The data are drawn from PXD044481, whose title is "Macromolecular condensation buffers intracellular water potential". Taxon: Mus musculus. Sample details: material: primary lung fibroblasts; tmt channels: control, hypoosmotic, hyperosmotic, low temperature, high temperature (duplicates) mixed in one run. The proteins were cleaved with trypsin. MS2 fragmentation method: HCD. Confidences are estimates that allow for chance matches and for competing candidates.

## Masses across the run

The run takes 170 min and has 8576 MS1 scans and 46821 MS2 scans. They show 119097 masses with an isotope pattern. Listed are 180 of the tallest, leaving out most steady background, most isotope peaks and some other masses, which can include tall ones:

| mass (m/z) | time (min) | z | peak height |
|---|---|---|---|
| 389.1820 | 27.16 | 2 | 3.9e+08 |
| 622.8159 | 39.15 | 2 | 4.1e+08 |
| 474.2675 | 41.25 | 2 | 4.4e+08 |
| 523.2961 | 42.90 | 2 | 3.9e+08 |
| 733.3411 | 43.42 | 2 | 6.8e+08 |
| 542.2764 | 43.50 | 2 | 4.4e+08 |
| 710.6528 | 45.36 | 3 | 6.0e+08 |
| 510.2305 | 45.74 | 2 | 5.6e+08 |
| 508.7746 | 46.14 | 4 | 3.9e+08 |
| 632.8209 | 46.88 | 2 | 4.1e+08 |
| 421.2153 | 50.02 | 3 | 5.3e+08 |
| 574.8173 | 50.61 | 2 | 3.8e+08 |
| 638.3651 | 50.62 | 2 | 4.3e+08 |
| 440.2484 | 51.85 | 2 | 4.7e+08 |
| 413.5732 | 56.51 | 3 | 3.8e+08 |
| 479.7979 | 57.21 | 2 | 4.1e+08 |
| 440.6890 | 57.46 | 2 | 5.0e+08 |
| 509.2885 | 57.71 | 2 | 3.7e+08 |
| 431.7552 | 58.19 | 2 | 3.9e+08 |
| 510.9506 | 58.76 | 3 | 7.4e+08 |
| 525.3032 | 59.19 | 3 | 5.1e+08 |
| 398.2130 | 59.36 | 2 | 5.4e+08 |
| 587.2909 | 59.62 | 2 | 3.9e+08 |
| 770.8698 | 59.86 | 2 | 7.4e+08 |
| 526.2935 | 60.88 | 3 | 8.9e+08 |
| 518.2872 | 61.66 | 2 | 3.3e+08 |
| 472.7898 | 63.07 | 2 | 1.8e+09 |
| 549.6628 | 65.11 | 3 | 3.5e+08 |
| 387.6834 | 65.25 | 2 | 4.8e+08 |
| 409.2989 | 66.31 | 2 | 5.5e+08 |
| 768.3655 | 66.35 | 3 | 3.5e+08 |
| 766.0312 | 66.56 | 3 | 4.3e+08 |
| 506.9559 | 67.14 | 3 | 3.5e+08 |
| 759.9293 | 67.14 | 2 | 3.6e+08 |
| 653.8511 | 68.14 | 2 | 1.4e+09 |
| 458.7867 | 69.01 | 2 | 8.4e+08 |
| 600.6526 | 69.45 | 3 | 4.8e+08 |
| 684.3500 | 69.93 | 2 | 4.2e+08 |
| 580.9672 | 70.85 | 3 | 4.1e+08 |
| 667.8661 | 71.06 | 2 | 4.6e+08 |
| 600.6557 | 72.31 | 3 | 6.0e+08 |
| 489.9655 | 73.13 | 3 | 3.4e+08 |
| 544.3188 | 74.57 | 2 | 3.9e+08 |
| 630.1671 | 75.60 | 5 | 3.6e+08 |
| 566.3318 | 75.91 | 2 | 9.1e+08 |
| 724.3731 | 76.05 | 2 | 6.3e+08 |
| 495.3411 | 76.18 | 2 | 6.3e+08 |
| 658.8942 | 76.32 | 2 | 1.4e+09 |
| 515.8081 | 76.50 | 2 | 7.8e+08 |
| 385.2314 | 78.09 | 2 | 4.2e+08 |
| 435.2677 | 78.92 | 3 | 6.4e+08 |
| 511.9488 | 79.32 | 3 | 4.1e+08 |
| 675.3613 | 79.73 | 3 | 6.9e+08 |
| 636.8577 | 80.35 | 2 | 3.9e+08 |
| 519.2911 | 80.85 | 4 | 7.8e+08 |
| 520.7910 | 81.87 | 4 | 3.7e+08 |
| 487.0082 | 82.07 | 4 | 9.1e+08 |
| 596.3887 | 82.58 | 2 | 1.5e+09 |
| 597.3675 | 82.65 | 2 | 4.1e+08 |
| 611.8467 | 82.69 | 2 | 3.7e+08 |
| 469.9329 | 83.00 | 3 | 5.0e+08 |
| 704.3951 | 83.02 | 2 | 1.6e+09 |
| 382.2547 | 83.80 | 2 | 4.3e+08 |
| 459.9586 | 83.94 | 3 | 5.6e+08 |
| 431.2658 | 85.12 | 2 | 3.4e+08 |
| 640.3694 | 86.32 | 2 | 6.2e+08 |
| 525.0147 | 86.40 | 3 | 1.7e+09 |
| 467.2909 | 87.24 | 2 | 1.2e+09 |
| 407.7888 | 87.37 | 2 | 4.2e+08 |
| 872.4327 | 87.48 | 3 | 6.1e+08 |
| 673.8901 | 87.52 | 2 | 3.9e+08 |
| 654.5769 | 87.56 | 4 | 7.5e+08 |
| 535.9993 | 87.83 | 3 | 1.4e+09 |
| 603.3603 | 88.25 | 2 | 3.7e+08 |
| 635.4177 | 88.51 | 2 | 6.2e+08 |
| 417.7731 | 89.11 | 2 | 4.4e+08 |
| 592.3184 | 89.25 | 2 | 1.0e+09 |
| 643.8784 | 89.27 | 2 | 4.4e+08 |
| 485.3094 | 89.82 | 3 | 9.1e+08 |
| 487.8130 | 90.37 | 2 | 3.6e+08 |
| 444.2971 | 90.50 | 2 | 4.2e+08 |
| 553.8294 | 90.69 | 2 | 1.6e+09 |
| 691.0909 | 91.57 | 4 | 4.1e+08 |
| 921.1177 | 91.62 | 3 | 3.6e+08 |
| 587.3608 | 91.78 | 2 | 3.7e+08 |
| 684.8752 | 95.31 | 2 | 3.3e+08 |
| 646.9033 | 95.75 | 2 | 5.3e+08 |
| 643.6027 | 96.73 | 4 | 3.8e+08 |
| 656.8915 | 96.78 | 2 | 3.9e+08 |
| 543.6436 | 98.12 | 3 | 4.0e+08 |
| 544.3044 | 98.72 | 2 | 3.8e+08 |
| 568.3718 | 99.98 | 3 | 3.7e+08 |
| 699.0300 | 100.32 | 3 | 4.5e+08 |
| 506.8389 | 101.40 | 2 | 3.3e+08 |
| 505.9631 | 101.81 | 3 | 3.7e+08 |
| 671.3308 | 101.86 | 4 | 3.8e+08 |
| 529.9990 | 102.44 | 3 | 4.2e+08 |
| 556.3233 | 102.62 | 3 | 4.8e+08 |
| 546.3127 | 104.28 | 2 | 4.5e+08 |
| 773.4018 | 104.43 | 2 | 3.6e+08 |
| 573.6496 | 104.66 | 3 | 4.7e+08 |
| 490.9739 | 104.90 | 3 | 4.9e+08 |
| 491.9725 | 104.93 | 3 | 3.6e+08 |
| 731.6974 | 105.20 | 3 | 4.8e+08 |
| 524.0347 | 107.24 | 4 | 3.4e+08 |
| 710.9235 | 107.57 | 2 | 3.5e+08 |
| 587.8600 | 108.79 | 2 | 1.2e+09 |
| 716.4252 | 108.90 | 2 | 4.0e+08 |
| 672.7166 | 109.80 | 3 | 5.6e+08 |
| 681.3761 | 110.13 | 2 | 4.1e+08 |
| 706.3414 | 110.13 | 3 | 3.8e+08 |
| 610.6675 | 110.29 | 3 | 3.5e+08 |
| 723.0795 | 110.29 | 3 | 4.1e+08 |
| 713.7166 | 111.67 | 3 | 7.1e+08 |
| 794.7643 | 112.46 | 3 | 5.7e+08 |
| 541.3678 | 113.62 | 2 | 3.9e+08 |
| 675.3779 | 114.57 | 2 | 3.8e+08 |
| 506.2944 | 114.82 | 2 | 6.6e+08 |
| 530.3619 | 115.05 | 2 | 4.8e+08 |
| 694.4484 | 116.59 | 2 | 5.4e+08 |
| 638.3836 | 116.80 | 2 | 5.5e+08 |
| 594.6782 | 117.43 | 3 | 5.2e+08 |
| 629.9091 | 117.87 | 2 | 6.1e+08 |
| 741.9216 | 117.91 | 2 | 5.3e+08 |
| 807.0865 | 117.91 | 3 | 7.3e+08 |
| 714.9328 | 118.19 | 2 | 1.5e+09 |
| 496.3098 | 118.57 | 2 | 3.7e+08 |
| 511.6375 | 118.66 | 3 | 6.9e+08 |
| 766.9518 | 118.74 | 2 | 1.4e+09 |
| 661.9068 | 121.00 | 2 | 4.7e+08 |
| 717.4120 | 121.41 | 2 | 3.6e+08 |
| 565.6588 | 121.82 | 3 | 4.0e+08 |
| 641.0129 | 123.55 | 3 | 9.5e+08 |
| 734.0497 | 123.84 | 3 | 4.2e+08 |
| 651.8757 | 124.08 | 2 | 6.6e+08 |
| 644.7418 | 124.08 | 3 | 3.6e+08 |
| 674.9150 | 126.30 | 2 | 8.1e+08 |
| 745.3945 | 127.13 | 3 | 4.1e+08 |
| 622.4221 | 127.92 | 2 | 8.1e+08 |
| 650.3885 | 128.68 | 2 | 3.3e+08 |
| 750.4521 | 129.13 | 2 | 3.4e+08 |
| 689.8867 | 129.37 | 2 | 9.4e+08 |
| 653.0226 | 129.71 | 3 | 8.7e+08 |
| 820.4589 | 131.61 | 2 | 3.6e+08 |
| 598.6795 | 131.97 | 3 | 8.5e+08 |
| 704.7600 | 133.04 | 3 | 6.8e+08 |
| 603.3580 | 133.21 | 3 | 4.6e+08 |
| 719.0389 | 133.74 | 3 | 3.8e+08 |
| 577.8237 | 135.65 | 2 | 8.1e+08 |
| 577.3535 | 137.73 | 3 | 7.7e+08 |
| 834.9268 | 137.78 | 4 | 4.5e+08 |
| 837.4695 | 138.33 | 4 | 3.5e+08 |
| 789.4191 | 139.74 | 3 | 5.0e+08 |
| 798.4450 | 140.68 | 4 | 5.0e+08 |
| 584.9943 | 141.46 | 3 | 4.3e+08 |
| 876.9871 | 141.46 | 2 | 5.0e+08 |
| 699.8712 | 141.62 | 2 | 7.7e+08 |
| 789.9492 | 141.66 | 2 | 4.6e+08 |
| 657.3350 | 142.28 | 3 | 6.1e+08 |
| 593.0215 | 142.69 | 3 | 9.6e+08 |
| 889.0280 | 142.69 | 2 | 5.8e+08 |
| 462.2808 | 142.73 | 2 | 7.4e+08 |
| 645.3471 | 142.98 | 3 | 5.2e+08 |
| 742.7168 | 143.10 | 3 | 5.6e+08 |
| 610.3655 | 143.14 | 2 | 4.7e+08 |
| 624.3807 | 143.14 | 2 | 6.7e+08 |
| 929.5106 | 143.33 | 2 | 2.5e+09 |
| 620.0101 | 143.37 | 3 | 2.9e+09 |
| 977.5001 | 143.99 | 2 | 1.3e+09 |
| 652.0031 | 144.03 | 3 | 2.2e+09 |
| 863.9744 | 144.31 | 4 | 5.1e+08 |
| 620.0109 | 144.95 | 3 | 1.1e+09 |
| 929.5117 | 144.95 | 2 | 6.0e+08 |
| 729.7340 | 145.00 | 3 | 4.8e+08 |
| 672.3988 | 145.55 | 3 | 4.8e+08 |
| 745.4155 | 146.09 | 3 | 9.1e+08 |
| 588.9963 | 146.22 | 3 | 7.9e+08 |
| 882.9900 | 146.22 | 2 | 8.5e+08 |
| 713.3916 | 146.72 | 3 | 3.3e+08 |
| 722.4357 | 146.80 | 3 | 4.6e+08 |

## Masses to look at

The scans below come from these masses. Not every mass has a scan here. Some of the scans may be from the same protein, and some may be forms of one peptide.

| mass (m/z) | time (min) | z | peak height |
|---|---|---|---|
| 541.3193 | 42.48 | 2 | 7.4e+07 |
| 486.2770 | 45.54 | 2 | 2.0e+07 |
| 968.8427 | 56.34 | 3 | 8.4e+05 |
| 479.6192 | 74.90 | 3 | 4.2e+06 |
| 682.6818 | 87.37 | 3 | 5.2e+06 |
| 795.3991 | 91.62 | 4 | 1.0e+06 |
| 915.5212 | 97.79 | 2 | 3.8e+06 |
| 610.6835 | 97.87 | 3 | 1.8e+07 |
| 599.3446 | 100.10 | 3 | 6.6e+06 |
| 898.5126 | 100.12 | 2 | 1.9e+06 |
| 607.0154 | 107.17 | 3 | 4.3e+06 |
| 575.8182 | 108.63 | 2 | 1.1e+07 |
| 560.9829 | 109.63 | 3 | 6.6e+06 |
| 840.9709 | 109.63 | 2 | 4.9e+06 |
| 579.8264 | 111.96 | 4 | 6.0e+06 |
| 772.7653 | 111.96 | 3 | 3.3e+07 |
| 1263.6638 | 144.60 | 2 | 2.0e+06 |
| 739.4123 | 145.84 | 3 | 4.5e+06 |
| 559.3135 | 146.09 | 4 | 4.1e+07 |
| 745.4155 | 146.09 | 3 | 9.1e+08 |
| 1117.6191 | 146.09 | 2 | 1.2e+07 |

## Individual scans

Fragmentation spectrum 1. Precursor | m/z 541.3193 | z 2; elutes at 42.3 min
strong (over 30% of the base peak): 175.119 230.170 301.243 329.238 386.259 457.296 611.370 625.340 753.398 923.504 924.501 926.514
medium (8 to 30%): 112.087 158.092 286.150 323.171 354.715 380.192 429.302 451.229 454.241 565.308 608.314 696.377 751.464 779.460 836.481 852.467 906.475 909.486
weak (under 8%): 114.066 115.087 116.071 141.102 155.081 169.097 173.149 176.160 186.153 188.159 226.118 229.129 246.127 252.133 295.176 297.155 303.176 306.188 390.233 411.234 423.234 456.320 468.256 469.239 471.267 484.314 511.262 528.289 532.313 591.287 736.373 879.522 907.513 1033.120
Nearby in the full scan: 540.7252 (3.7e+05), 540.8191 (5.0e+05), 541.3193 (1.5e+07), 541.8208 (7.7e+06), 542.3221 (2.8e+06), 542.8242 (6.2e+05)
Fragment matches: {"175.119": "y1 +R", "303.176": "y3 +GA", "471.267": "y5 +PA", "528.289": "y6 +G", "625.340": "y7 +P", "696.377": "y8 +A", "753.398": "y9 +G", "329.238": "b1 +(+229.16)-V", "386.259": "b2 +G", "457.296": "b3 +A", "611.370": "b5 +PG", "779.460": "b7 +PA", "836.481": "b8 +G", "907.513": "b9 +A", "158.092": "y1-NH3", "229.129": "y2-NH3", "286.150": "y3-NH3", "454.241": "y5-NH3", "511.262": "y6-NH3", "608.314": "y7-NH3", "736.373": "y9-NH3", "301.243": "a1", "429.302": "a3", "751.464": "a7", "879.522": "a9", "532.313": "p-H2O^2", "141.102": "int AP-CO", "155.081": "int PG", "169.097": "int AP", "226.118": "int GAP", "252.133": "int PGP", "297.155": "int PAGA", "323.171": "int APGP", "380.192": "int PGPAG", "451.229": "int PGPAGA", "112.087": "R-NH3 immonium", "230.170": "cleaved tag"}
Leading candidate: (+229.16)-VGAPGPAGAR
ID confidence: secure
Source protein: Collagen alpha-2(I) chain (Col1a2, Q01149)

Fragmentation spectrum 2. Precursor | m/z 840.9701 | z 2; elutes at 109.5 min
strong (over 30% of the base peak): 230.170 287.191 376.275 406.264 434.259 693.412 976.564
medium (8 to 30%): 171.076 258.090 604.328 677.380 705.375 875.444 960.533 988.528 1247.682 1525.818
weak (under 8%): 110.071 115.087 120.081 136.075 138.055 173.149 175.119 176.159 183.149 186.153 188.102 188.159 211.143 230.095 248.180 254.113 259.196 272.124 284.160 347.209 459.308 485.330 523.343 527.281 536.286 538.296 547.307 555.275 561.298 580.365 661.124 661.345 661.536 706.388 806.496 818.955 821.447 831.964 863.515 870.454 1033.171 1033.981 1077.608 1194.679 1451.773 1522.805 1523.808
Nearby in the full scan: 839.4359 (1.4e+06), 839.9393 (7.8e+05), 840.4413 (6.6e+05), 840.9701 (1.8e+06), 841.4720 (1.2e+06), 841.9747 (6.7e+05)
Fragment matches: {"376.275": "y1 +K(+229.16)", "523.343": "y2 +F", "580.365": "y3 +G", "693.412": "y4 +P(+15.99)", "806.496": "y5 +L", "863.515": "y6 +G", "976.564": "y7 +P(+15.99)", "1077.608": "y8 +T", "1247.682": "y10 +P(+15.99)G", "287.191": "b1 +(+229.16)-G", "434.259": "b2 +F", "547.307": "b3 +P(+15.99)", "604.328": "b4 +G", "705.375": "b5 +T", "875.444": "b7 +P(+15.99)G", "988.528": "b8 +L", "259.196": "a1", "406.264": "a2", "677.380": "a5", "960.533": "a8", "831.964": "p-H2O^2", "171.076": "int P(+15.99)G", "254.113": "int P(+15.99)GT-H2O", "272.124": "int P(+15.99)GT", "284.160": "int P(+15.99)GL", "555.275": "int P(+15.99)GTP(+15.99)GL", "120.081": "F immonium", "230.170": "cleaved tag"}
Leading candidate: (+229.16)-GFP(+15.99)GTP(+15.99)GLP(+15.99)GFK(+229.16)
ID confidence: probable
Source protein: Collagen alpha-2(I) chain (Col1a2, Q01149)

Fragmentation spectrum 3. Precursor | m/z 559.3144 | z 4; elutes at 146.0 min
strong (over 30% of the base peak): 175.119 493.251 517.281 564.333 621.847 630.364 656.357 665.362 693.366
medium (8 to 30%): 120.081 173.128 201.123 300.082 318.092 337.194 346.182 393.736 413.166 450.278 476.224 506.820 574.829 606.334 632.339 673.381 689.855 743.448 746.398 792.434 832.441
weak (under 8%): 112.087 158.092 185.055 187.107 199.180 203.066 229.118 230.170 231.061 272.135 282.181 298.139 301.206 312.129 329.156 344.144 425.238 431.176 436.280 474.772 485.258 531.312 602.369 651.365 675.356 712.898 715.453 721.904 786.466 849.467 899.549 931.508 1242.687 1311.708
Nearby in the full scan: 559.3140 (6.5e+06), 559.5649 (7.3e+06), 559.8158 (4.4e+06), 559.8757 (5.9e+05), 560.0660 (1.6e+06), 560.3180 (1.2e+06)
Fragment matches: {"175.119": "y1 +R", "849.467": "y7", "425.238": "y7^2", "474.772": "y8^2 +V", "531.312": "y9^2 +L", "574.829": "y10^2 +S", "632.339": "y11^2 +D", "689.855": "y12^2 +D", "746.398": "y13^2 +L", "301.206": "b1 +(+229.16)-A", "517.281": "b3 +TD", "630.364": "b4 +L", "743.448": "b5 +L", "158.092": "y1-NH3", "485.258": "y4-NH3", "832.441": "y7-NH3", "931.508": "y8-NH3", "602.369": "a4", "715.453": "a5", "300.082": "int DDS-H2O", "318.092": "int DDS", "344.144": "int LDD", "431.176": "int LDDS", "112.087": "R-NH3 immonium", "120.081": "F immonium", "230.170": "cleaved tag"}
Leading candidate: (+229.16)-ATDLLLDDSLVSLFGNRR
ID confidence: secure
Source protein: Peroxiredoxin-5, mitochondrial (Prdx5, P99029)

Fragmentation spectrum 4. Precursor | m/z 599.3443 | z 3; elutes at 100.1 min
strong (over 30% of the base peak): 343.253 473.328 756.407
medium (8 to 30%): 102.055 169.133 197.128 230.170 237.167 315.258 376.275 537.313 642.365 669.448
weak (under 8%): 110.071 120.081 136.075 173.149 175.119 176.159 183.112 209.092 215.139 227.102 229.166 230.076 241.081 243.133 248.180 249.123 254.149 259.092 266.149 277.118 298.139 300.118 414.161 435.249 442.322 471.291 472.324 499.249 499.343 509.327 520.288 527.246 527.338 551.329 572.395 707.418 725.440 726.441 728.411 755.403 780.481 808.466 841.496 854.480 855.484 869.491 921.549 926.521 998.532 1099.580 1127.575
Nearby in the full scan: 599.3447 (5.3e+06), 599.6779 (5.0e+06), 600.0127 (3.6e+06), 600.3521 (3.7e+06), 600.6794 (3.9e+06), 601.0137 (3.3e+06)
Fragment matches: {"376.275": "y1 +K(+229.16)", "473.328": "y2 +P", "237.167": "y2^2", "572.395": "y3 +V", "669.448": "y4 +P", "343.253": "b1 +(+229.16)-I", "527.338": "b3 +PS", "642.365": "b4 +D", "756.407": "b5 +N", "869.491": "b6 +L", "998.532": "b7 +E", "1127.575": "b8 +E", "780.481": "y5-H2O", "509.327": "b3-H2O", "315.258": "a1", "499.343": "a3", "728.411": "a5", "841.496": "a6", "1099.580": "a8", "169.133": "int PV-CO", "197.128": "int PV", "209.092": "int EP-H2O", "215.139": "int LE-CO", "227.102": "int EP", "230.076": "int DN", "241.081": "int EE-H2O", "243.133": "int LE", "259.092": "int EE", "300.118": "int PSD", "414.161": "int PSDN", "527.246": "int PSDNL", "102.055": "E immonium", "230.170": "cleaved tag"}
Leading candidate: (+229.16)-IPSDNLEEPVPK(+229.16)
ID confidence: secure
Source protein: Activity-dependent neuroprotector homeobox protein (Adnp, Q9Z103)

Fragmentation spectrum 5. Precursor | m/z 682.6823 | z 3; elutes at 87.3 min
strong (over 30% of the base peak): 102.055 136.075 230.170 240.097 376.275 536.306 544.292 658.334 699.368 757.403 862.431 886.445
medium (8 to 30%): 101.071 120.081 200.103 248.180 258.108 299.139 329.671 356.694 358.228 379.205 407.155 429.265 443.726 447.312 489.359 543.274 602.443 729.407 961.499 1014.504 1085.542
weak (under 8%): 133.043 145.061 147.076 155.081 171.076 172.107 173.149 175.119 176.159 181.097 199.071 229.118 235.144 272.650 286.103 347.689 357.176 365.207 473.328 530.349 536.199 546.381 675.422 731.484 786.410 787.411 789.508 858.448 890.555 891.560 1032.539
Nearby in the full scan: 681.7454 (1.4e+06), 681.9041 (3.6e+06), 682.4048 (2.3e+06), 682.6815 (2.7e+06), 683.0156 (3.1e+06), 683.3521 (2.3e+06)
Fragment matches: {"376.275": "y1 +K(+229.16)", "536.306": "y2 +C(+57.02)", "699.368": "y3 +Y", "862.431": "y4 +Y", "961.499": "y5 +V", "1032.539": "y6 +A", "358.228": "b1 +(+229.16)-Q", "429.265": "b2 +A", "544.292": "b3 +D", "658.334": "b4 +N", "757.403": "b5 +V", "886.445": "b6 +E", "1014.504": "b7 +Q", "1085.542": "b8 +A", "729.407": "a5", "858.448": "a6", "172.107": "int QA-CO", "200.103": "int QA", "229.118": "int VE", "240.097": "int EQ-H2O", "258.108": "int EQ", "357.176": "int VEQ", "101.071": "Q immonium", "102.055": "E immonium", "133.043": "C(cam) immonium", "136.075": "Y immonium", "230.170": "cleaved tag"}
Leading candidate: (+229.16)-QADNVEQAVYYC(+57.02)K(+229.16)
ID confidence: secure
Source protein: Activity-dependent neuroprotector homeobox protein (Adnp, Q9Z103)

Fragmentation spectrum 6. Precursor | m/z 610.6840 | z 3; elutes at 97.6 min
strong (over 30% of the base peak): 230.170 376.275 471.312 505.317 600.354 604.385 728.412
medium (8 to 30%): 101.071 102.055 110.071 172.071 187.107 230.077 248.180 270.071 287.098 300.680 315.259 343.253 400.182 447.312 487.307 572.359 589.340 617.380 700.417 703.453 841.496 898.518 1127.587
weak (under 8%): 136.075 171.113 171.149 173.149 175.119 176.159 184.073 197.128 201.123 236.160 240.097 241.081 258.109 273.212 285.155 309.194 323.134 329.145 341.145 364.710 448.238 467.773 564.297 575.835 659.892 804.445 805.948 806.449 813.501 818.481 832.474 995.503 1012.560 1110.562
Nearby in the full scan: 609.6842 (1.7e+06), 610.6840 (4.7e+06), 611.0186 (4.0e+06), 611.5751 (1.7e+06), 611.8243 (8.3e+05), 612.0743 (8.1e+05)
Fragment matches: {"376.275": "y1 +K(+229.16)", "505.317": "y2 +E", "604.385": "y3 +V", "703.453": "y4 +V", "818.481": "y5 +D", "343.253": "b1 +(+229.16)-L", "471.312": "b2 +Q", "600.354": "b3 +E", "728.412": "b4 +Q", "841.496": "b5 +L", "898.518": "b6 +G", "1012.560": "b7 +N", "1127.587": "b8 +D", "487.307": "y2-H2O", "1110.562": "b8-NH3", "315.259": "a1", "572.359": "a3", "700.417": "a4", "813.501": "a5", "171.113": "int LG", "172.071": "int GN", "230.077": "int ND", "240.097": "int QE-H2O", "258.109": "int QE", "285.155": "int LGN", "287.098": "int GND", "329.145": "int NDV", "400.182": "int LGND", "101.071": "Q immonium", "102.055": "E immonium", "230.170": "cleaved tag"}
Leading candidate: (+229.16)-LQEQLGNDVVEK(+229.16)
ID confidence: secure
Source protein: Phosphomannomutase 2 (Pmm2, Q9Z2M7)

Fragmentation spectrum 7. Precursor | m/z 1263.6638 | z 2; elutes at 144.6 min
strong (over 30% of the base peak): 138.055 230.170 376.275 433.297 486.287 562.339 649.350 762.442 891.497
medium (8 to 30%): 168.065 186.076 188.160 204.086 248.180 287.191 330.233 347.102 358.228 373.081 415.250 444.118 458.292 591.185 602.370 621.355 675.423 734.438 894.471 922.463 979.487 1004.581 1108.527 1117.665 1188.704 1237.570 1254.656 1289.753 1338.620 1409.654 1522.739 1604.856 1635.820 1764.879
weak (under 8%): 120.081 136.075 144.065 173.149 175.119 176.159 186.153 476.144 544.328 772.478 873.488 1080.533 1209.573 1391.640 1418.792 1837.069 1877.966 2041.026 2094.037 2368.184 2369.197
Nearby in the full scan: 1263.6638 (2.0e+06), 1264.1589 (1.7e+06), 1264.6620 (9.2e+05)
Fragment matches: {"376.275": "y1 +K(+229.16)", "433.297": "y2 +G", "562.339": "y3 +E", "675.423": "y4 +I", "891.497": "y6 +ES", "1004.581": "y7 +I", "1117.665": "y8 +L", "1188.704": "y9 +A", "1289.753": "y10 +T", "1418.792": "y11 +E", "1604.856": "y13 +GE", "1877.966": "y15 +IC(+57.02)", "2041.026": "y16 +Y", "287.191": "b1 +(+229.16)-G", "358.228": "b2 +A", "415.250": "b3 +G", "486.287": "b4 +A", "649.350": "b5 +Y", "922.463": "b7 +IC(+57.02)", "979.487": "b8 +G", "1108.527": "b9 +E", "1237.570": "b10 +E", "1338.620": "b11 +T", "1409.654": "b12 +A", "1522.739": "b13 +L", "1635.820": "b14 +I", "1764.879": "b15 +E", "2094.037": "b18 +SIE", "544.328": "y3-H2O", "873.488": "y6-H2O", "1391.640": "b12-H2O", "330.233": "a2", "458.292": "a4", "621.355": "a5", "894.471": "a7", "1080.533": "a9", "1209.573": "a10", "1254.656": "p-H2O^2", "347.102": "int C(+57.02)GE", "476.144": "int C(+57.02)GEE", "136.075": "Y immonium", "230.170": "cleaved tag"}
Leading candidate: (+229.16)-GAGAYIC(+57.02)GEETALIESIEGK(+229.16)
ID confidence: secure
Source protein: NADH dehydrogenase [ubiquinone] flavoprotein 1, mitochondrial (Ndufv1, Q91YT0)

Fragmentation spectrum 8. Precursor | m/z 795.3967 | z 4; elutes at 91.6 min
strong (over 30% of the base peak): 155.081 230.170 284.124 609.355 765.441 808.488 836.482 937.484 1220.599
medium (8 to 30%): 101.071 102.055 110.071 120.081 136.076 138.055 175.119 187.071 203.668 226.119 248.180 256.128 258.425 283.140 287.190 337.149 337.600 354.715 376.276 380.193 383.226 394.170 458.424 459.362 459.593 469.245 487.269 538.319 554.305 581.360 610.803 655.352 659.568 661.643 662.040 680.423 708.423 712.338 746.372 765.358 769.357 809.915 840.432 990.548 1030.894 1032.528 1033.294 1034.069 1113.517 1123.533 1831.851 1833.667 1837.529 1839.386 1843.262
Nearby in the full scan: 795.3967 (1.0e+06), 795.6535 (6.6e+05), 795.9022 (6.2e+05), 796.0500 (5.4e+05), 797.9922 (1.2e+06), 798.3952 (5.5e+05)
Fragment matches: {"175.119": "y1 +R", "554.305": "y6", "655.352": "y7 +T", "840.432": "y9 +GQ", "937.484": "y10 +P", "469.245": "y10^2", "1220.599": "y13 +PGE", "610.803": "y13^2", "287.190": "b1 +(+229.16)-G", "538.319": "b4 +PPG", "609.355": "b5 +A", "708.423": "b6 +V", "765.441": "b7 +G", "836.482": "b8 +A", "990.548": "b10 +PG", "581.360": "a5", "680.423": "a6", "808.488": "a8", "155.081": "int PG", "187.071": "int GE", "226.119": "int PQ", "256.128": "int TGP", "283.140": "int GPQ", "284.124": "int GEP", "380.193": "int PGPQ", "101.071": "Q immonium", "102.055": "E immonium", "120.081": "F immonium", "230.170": "cleaved tag"}
Leading candidate: (+229.16)-GPPGAVGAPGPQGFQGPAGEPGEPGQTGPAGPR
ID confidence: probable
Source protein: Collagen alpha-2(I) chain (Col1a2, Q01149)

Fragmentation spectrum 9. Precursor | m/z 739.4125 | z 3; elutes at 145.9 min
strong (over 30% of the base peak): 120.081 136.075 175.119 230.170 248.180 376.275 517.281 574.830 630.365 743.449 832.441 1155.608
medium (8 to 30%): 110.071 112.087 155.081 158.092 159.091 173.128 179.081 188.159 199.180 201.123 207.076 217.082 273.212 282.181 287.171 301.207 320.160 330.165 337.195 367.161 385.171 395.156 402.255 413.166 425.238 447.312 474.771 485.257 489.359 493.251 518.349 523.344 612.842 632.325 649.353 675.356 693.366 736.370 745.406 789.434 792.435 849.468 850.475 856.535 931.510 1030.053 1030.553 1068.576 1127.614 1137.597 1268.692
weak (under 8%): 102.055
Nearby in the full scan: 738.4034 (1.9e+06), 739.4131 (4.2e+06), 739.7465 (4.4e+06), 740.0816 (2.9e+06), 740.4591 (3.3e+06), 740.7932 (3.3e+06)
Fragment matches: {"175.119": "y1 +R", "649.353": "y5", "849.468": "y7 +SL", "425.238": "y7^2", "474.771": "y8^2 +V", "574.830": "y10^2 +SL", "850.475": "y15^2", "301.207": "b1 +(+229.16)-A", "402.255": "b2 +T", "517.281": "b3 +D", "630.365": "b4 +L", "743.449": "b5 +L", "856.535": "b6 +L", "1068.576": "b8 +D(-18.01)D", "1155.608": "b9 +S", "1268.692": "b10 +L", "158.092": "y1-NH3", "485.257": "y4-NH3", "632.325": "y5-NH3", "745.406": "y6-NH3", "832.441": "y7-NH3", "931.510": "y8-NH3", "1137.597": "b9-H2O", "273.212": "a1", "1127.614": "a9", "173.128": "int SL-CO", "201.123": "int SL", "217.082": "int TD", "330.165": "int TDL", "413.166": "int LD(-18.01)DS", "112.087": "R-NH3 immonium", "120.081": "F immonium", "230.170": "cleaved tag"}
Leading candidate: (+229.16)-ATDLLLD(-18.01)DSLVSLFGNRR
ID confidence: uncertain
Other contenders: (+229.16)-ATDLLLDD(-18.01)SLVSLFGNRR - uncertain
Source protein: Peroxiredoxin-5, mitochondrial (Prdx5, P99029)

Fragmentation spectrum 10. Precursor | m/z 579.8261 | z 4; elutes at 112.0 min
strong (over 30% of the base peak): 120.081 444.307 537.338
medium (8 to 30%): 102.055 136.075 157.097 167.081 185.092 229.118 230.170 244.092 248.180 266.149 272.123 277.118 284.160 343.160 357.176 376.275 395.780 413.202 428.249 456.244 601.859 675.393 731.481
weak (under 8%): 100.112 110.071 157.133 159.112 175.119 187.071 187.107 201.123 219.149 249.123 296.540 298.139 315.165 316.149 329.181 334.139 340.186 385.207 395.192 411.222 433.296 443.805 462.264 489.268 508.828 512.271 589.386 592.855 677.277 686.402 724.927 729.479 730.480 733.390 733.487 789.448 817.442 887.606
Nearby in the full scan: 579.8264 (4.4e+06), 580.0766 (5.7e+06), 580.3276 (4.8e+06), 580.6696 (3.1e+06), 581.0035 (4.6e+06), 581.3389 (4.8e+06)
Fragment matches: {"376.275": "y1 +K(+229.16)", "395.780": "y3^2 +GK(+229.16)", "887.606": "y4 +P", "444.307": "y4^2", "296.540": "y4^3", "508.828": "y5^2 +E", "537.338": "y6^2 +G", "601.859": "y7^2 +E", "675.393": "y8^2 +F", "724.927": "y9^2 +V", "789.448": "y10^2 +E", "157.097": "b2 +VG", "272.123": "b3 +D", "343.160": "b4 +A", "456.244": "b5 +I", "592.855": "y7-H2O^2", "315.165": "a4", "428.249": "a5", "159.112": "int SV-CO", "167.081": "int PS-H2O", "185.092": "int PS", "187.071": "int DA", "187.107": "int SV", "201.123": "int VE-CO", "229.118": "int VE", "244.092": "int GDA", "249.123": "int FE-CO", "266.149": "int PSV-H2O", "277.118": "int FE", "284.160": "int PSV", "298.139": "int SVE-H2O", "316.149": "int SVE", "334.139": "int FEG", "357.176": "int GDAI", "413.202": "int PSVE", "512.271": "int PSVEV", "102.055": "E immonium", "120.081": "F immonium", "230.170": "cleaved tag"}
Leading candidate: VGDAIPSVEVFEGEPGK(+229.16)K(+229.16)
ID confidence: secure
Source protein: Peroxiredoxin-5, mitochondrial (Prdx5, P99029)

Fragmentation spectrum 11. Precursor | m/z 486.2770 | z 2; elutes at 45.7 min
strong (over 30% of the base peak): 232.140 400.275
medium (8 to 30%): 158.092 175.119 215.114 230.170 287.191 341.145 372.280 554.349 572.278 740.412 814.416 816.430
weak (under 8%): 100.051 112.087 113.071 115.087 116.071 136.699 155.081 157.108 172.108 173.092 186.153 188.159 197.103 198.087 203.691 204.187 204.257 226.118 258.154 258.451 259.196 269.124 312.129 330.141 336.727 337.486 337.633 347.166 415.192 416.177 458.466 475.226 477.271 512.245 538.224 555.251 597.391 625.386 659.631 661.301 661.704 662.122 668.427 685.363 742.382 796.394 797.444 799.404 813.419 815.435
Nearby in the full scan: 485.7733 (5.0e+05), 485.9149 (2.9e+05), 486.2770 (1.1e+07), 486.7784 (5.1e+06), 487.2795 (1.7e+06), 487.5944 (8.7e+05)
Fragment matches: {"175.119": "y1 +R", "232.140": "y2 +G", "347.166": "y3 +D", "475.226": "y5 +GA", "572.278": "y6 +P", "685.363": "y7 +L", "287.191": "b1 +(+229.16)-G", "400.275": "b2 +L", "554.349": "b4 +PG", "625.386": "b5 +A", "740.412": "b6 +D", "157.108": "y1-H2O", "158.092": "y1-NH3", "215.114": "y2-NH3", "330.141": "y3-NH3", "555.251": "y6-NH3", "259.196": "a1", "372.280": "a2", "597.391": "a5", "477.271": "p-H2O^2", "155.081": "int PG", "226.118": "int PGA", "341.145": "int PGAD", "112.087": "R-NH3 immonium", "230.170": "cleaved tag"}
Leading candidate: (+229.16)-GLPGADGR
ID confidence: secure
Source protein: Collagen alpha-2(I) chain (Col1a2, Q01149)

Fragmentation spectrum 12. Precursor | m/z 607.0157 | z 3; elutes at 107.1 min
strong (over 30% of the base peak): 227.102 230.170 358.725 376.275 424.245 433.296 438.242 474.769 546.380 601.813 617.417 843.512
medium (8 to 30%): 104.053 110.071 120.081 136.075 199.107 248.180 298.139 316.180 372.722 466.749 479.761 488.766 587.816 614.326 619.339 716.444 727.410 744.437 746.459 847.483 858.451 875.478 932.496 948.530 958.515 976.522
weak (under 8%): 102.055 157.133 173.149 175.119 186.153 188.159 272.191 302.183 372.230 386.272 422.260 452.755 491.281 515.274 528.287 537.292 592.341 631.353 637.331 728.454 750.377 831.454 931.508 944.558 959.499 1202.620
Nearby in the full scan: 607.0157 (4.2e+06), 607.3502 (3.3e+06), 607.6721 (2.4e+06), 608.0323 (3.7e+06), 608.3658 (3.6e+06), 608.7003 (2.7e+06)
Fragment matches: {"376.275": "y1 +K(+229.16)", "433.296": "y2 +G", "546.380": "y3 +L", "617.417": "y4 +A", "746.459": "y5 +E", "843.512": "y6 +P", "422.260": "y6^2", "944.558": "y7 +T", "386.272": "b1 +(+229.16)-R", "631.353": "b3 +MN", "316.180": "b3^2", "744.437": "b4 +L", "372.722": "b4^2", "875.478": "b5 +M", "438.242": "b5^2", "976.522": "b6 +T", "488.766": "b6^2", "537.292": "b7^2 +P", "1202.620": "b8 +E", "601.813": "b8^2", "637.331": "b9^2 +A", "728.454": "y5-H2O", "614.326": "b3-NH3", "727.410": "b4-NH3", "858.451": "b5-NH3", "958.515": "b6-H2O", "959.499": "b6-NH3", "479.761": "b6-H2O^2", "528.287": "b7-H2O^2", "716.444": "a4", "847.483": "a5", "948.530": "a6", "199.107": "int TP", "227.102": "int PE", "298.139": "int PEA", "102.055": "E immonium", "104.053": "M immonium", "230.170": "cleaved tag"}
Leading candidate: (+229.16)-RMNLMTPEALGK(+229.16)
ID confidence: secure
Source protein: Exocyst complex component 8 (Exoc8, Q6PGF7)

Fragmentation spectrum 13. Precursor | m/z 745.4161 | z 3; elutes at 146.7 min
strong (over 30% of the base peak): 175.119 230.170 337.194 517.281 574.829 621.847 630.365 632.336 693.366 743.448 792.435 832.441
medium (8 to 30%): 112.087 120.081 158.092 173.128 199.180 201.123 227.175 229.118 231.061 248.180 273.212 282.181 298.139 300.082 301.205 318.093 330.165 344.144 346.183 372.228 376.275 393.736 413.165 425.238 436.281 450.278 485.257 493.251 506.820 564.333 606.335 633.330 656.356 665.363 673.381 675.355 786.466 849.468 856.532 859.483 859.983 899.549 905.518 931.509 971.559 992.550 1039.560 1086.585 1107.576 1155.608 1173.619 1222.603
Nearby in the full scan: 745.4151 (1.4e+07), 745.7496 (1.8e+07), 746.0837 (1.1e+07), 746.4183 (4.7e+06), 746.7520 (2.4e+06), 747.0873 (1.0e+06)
Same neutral mass as scan 3, in a different charge state. Recurring here: that scan's b1, b3, b4, b5, y1, y7, y7^2 and y10^2.
Fragment matches: {"175.119": "y1 +R", "849.468": "y7", "425.238": "y7^2", "574.829": "y10^2 +SLV", "859.483": "y15^2", "301.205": "b1 +(+229.16)-A", "517.281": "b3 +TD", "630.365": "b4 +L", "743.448": "b5 +L", "856.532": "b6 +L", "971.559": "b7 +D", "1086.585": "b8 +D", "1173.619": "b9 +S", "158.092": "y1-NH3", "485.257": "y4-NH3", "832.441": "y7-NH3", "931.509": "y8-NH3", "1155.608": "b9-H2O", "273.212": "a1", "173.128": "int SL-CO", "199.180": "int LL-CO", "201.123": "int SL", "227.175": "int LL", "229.118": "int DL", "231.061": "int DD", "300.082": "int DDS-H2O", "318.093": "int DDS", "330.165": "int TDL", "344.144": "int LDD", "112.087": "R-NH3 immonium", "120.081": "F immonium", "230.170": "cleaved tag", "859.983": "y15^2 iso1"}
Leading candidate: (+229.16)-ATDLLLDDSLVSLFGNRR
ID confidence: secure
Source protein: Peroxiredoxin-5, mitochondrial (Prdx5, P99029)

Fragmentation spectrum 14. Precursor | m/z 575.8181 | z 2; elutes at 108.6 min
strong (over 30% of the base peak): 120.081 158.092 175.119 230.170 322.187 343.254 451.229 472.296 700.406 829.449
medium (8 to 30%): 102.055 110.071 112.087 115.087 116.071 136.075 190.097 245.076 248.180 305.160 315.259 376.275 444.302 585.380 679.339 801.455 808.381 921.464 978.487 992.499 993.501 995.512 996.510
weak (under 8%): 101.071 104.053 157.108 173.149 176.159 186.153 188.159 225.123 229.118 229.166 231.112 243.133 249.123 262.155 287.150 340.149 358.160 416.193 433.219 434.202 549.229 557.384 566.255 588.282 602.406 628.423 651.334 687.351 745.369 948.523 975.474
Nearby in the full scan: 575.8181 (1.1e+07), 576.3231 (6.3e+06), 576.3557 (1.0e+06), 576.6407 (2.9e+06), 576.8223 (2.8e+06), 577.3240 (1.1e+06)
Fragment matches: {"175.119": "y1 +R", "322.187": "y2 +F", "451.229": "y3 +E", "566.255": "y4 +D", "679.339": "y5 +L", "808.381": "y6 +E", "343.254": "b1 +(+229.16)-L", "472.296": "b2 +E", "585.380": "b3 +L", "700.406": "b4 +D", "829.449": "b5 +E", "157.108": "y1-H2O", "158.092": "y1-NH3", "305.160": "y2-NH3", "433.219": "y3-H2O", "434.202": "y3-NH3", "549.229": "y4-NH3", "315.259": "a1", "444.302": "a2", "557.384": "a3", "801.455": "a5", "225.123": "int EL-H2O", "229.118": "int LD", "243.133": "int EL", "245.076": "int DE", "340.149": "int ELD-H2O", "358.160": "int ELD", "102.055": "E immonium", "112.087": "R-NH3 immonium", "120.081": "F immonium", "230.170": "cleaved tag"}
Leading candidate: (+229.16)-LELDEFR
ID confidence: secure
Source protein: Centrosomal protein of 55 kDa (Cep55, Q8BT07)

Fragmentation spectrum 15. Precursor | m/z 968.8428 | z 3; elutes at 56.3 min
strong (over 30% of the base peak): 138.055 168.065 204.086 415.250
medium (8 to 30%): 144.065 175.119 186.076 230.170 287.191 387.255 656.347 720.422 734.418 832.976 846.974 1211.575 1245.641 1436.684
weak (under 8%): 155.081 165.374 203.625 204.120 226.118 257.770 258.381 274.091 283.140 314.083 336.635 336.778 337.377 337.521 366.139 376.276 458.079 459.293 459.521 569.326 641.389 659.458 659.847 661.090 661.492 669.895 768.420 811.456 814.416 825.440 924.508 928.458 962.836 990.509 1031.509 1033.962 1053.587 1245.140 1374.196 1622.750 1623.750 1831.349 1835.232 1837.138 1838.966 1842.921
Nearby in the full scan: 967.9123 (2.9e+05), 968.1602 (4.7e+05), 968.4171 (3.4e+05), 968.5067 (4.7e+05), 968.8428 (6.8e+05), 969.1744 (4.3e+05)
Fragment matches: {"175.119": "y1 +R", "656.347": "y7", "814.416": "y9 +GT", "928.458": "y10 +N", "1211.575": "y13 +PGE", "1436.684": "y16 +PGA", "1622.750": "y18 +GE", "990.509": "y19^2 +K(+229.16)", "1245.140": "y25^2", "287.191": "b1 +(+229.16)-G", "415.250": "b2 +Q", "569.326": "b4 +PG", "768.420": "b6 +AQ", "825.440": "b7 +G", "924.508": "b8 +V", "641.389": "b9^2 +K(+229.16)", "669.895": "b10^2 +G", "734.418": "b11^2 +E", "811.456": "b13^2 +PG", "846.974": "b14^2 +A", "387.255": "a2", "962.836": "p-NH3^3", "226.118": "int PGA", "283.140": "int QPG", "230.170": "cleaved tag", "1245.641": "y25^2 iso1", "1623.750": "y18 iso1"}
Leading candidate: (+229.16)-GQPGAQGVK(+229.16)GEPGAPGENGTPGQAGAR selected as M+1
ID confidence: secure
Source protein: Collagen alpha-2(I) chain (Col1a2, Q01149)

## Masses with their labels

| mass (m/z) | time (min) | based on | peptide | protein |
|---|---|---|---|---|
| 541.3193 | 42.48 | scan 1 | (+229.16)-VGAPGPAGAR | Col1a2 |
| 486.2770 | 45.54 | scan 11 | (+229.16)-GLPGADGR | Col1a2 |
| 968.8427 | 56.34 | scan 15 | (+229.16)-GQPGAQGVK(+229.16)GEPGAPGENGTPGQAGAR selected as M+1 | Col1a2 |
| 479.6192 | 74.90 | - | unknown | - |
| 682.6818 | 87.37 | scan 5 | (+229.16)-QADNVEQAVYYC(+57.02)K(+229.16) | Adnp |
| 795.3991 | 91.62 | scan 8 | (+229.16)-GPPGAVGAPGPQGFQGPAGEPGEPGQTGPAGPR | Col1a2 |
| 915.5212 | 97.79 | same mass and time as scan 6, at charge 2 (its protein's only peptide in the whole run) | (+229.16)-LQEQLGNDVVEK(+229.16) | Pmm2 (rests on one peptide) |
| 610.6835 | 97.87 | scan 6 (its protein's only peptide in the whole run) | (+229.16)-LQEQLGNDVVEK(+229.16) | Pmm2 (rests on one peptide) |
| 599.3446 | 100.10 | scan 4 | (+229.16)-IPSDNLEEPVPK(+229.16) | Adnp |
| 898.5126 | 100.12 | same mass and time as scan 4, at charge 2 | (+229.16)-IPSDNLEEPVPK(+229.16) | Adnp |
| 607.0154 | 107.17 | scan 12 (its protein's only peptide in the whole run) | (+229.16)-RMNLMTPEALGK(+229.16) | Exoc8 (rests on one peptide) |
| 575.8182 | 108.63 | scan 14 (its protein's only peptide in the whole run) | (+229.16)-LELDEFR | Cep55 (rests on one peptide) |
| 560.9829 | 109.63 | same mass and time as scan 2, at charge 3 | (+229.16)-GFP(+15.99)GTP(+15.99)GLP(+15.99)GFK(+229.16) | Col1a2 |
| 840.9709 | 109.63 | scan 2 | (+229.16)-GFP(+15.99)GTP(+15.99)GLP(+15.99)GFK(+229.16) | Col1a2 |
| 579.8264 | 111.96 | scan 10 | VGDAIPSVEVFEGEPGK(+229.16)K(+229.16) | Prdx5 |
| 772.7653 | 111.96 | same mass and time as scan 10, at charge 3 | VGDAIPSVEVFEGEPGK(+229.16)K(+229.16) | Prdx5 |
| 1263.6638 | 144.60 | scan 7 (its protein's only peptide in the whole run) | (+229.16)-GAGAYIC(+57.02)GEETALIESIEGK(+229.16) | Ndufv1 (rests on one peptide) |
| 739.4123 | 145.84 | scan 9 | (+229.16)-ATDLLLD(-18.01)DSLVSLFGNRR (site uncertain) | Prdx5 |
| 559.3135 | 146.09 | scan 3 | (+229.16)-ATDLLLDDSLVSLFGNRR | Prdx5 |
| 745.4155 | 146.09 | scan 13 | (+229.16)-ATDLLLDDSLVSLFGNRR | Prdx5 |
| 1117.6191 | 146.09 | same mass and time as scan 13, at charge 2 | (+229.16)-ATDLLLDDSLVSLFGNRR | Prdx5 |

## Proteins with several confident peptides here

- Scans 1, 2, 8, 11 and 15: 5 peptides of Collagen alpha-2(I) chain (Col1a2, Q01149). These scans cover residues 106-138, 172-183, 196-222, 231-240 and 412-419 of its 1372 residues.
- Scans 3, 9, 10 and 13: 2 peptides of Peroxiredoxin-5, mitochondrial (Prdx5, P99029). These scans cover residues 54-71 and 156-173 of its 210 residues.
- Scans 4 and 5: 2 peptides of Activity-dependent neuroprotector homeobox protein (Adnp, Q9Z103). These scans cover residues 156-168 and 902-913 of its 1108 residues.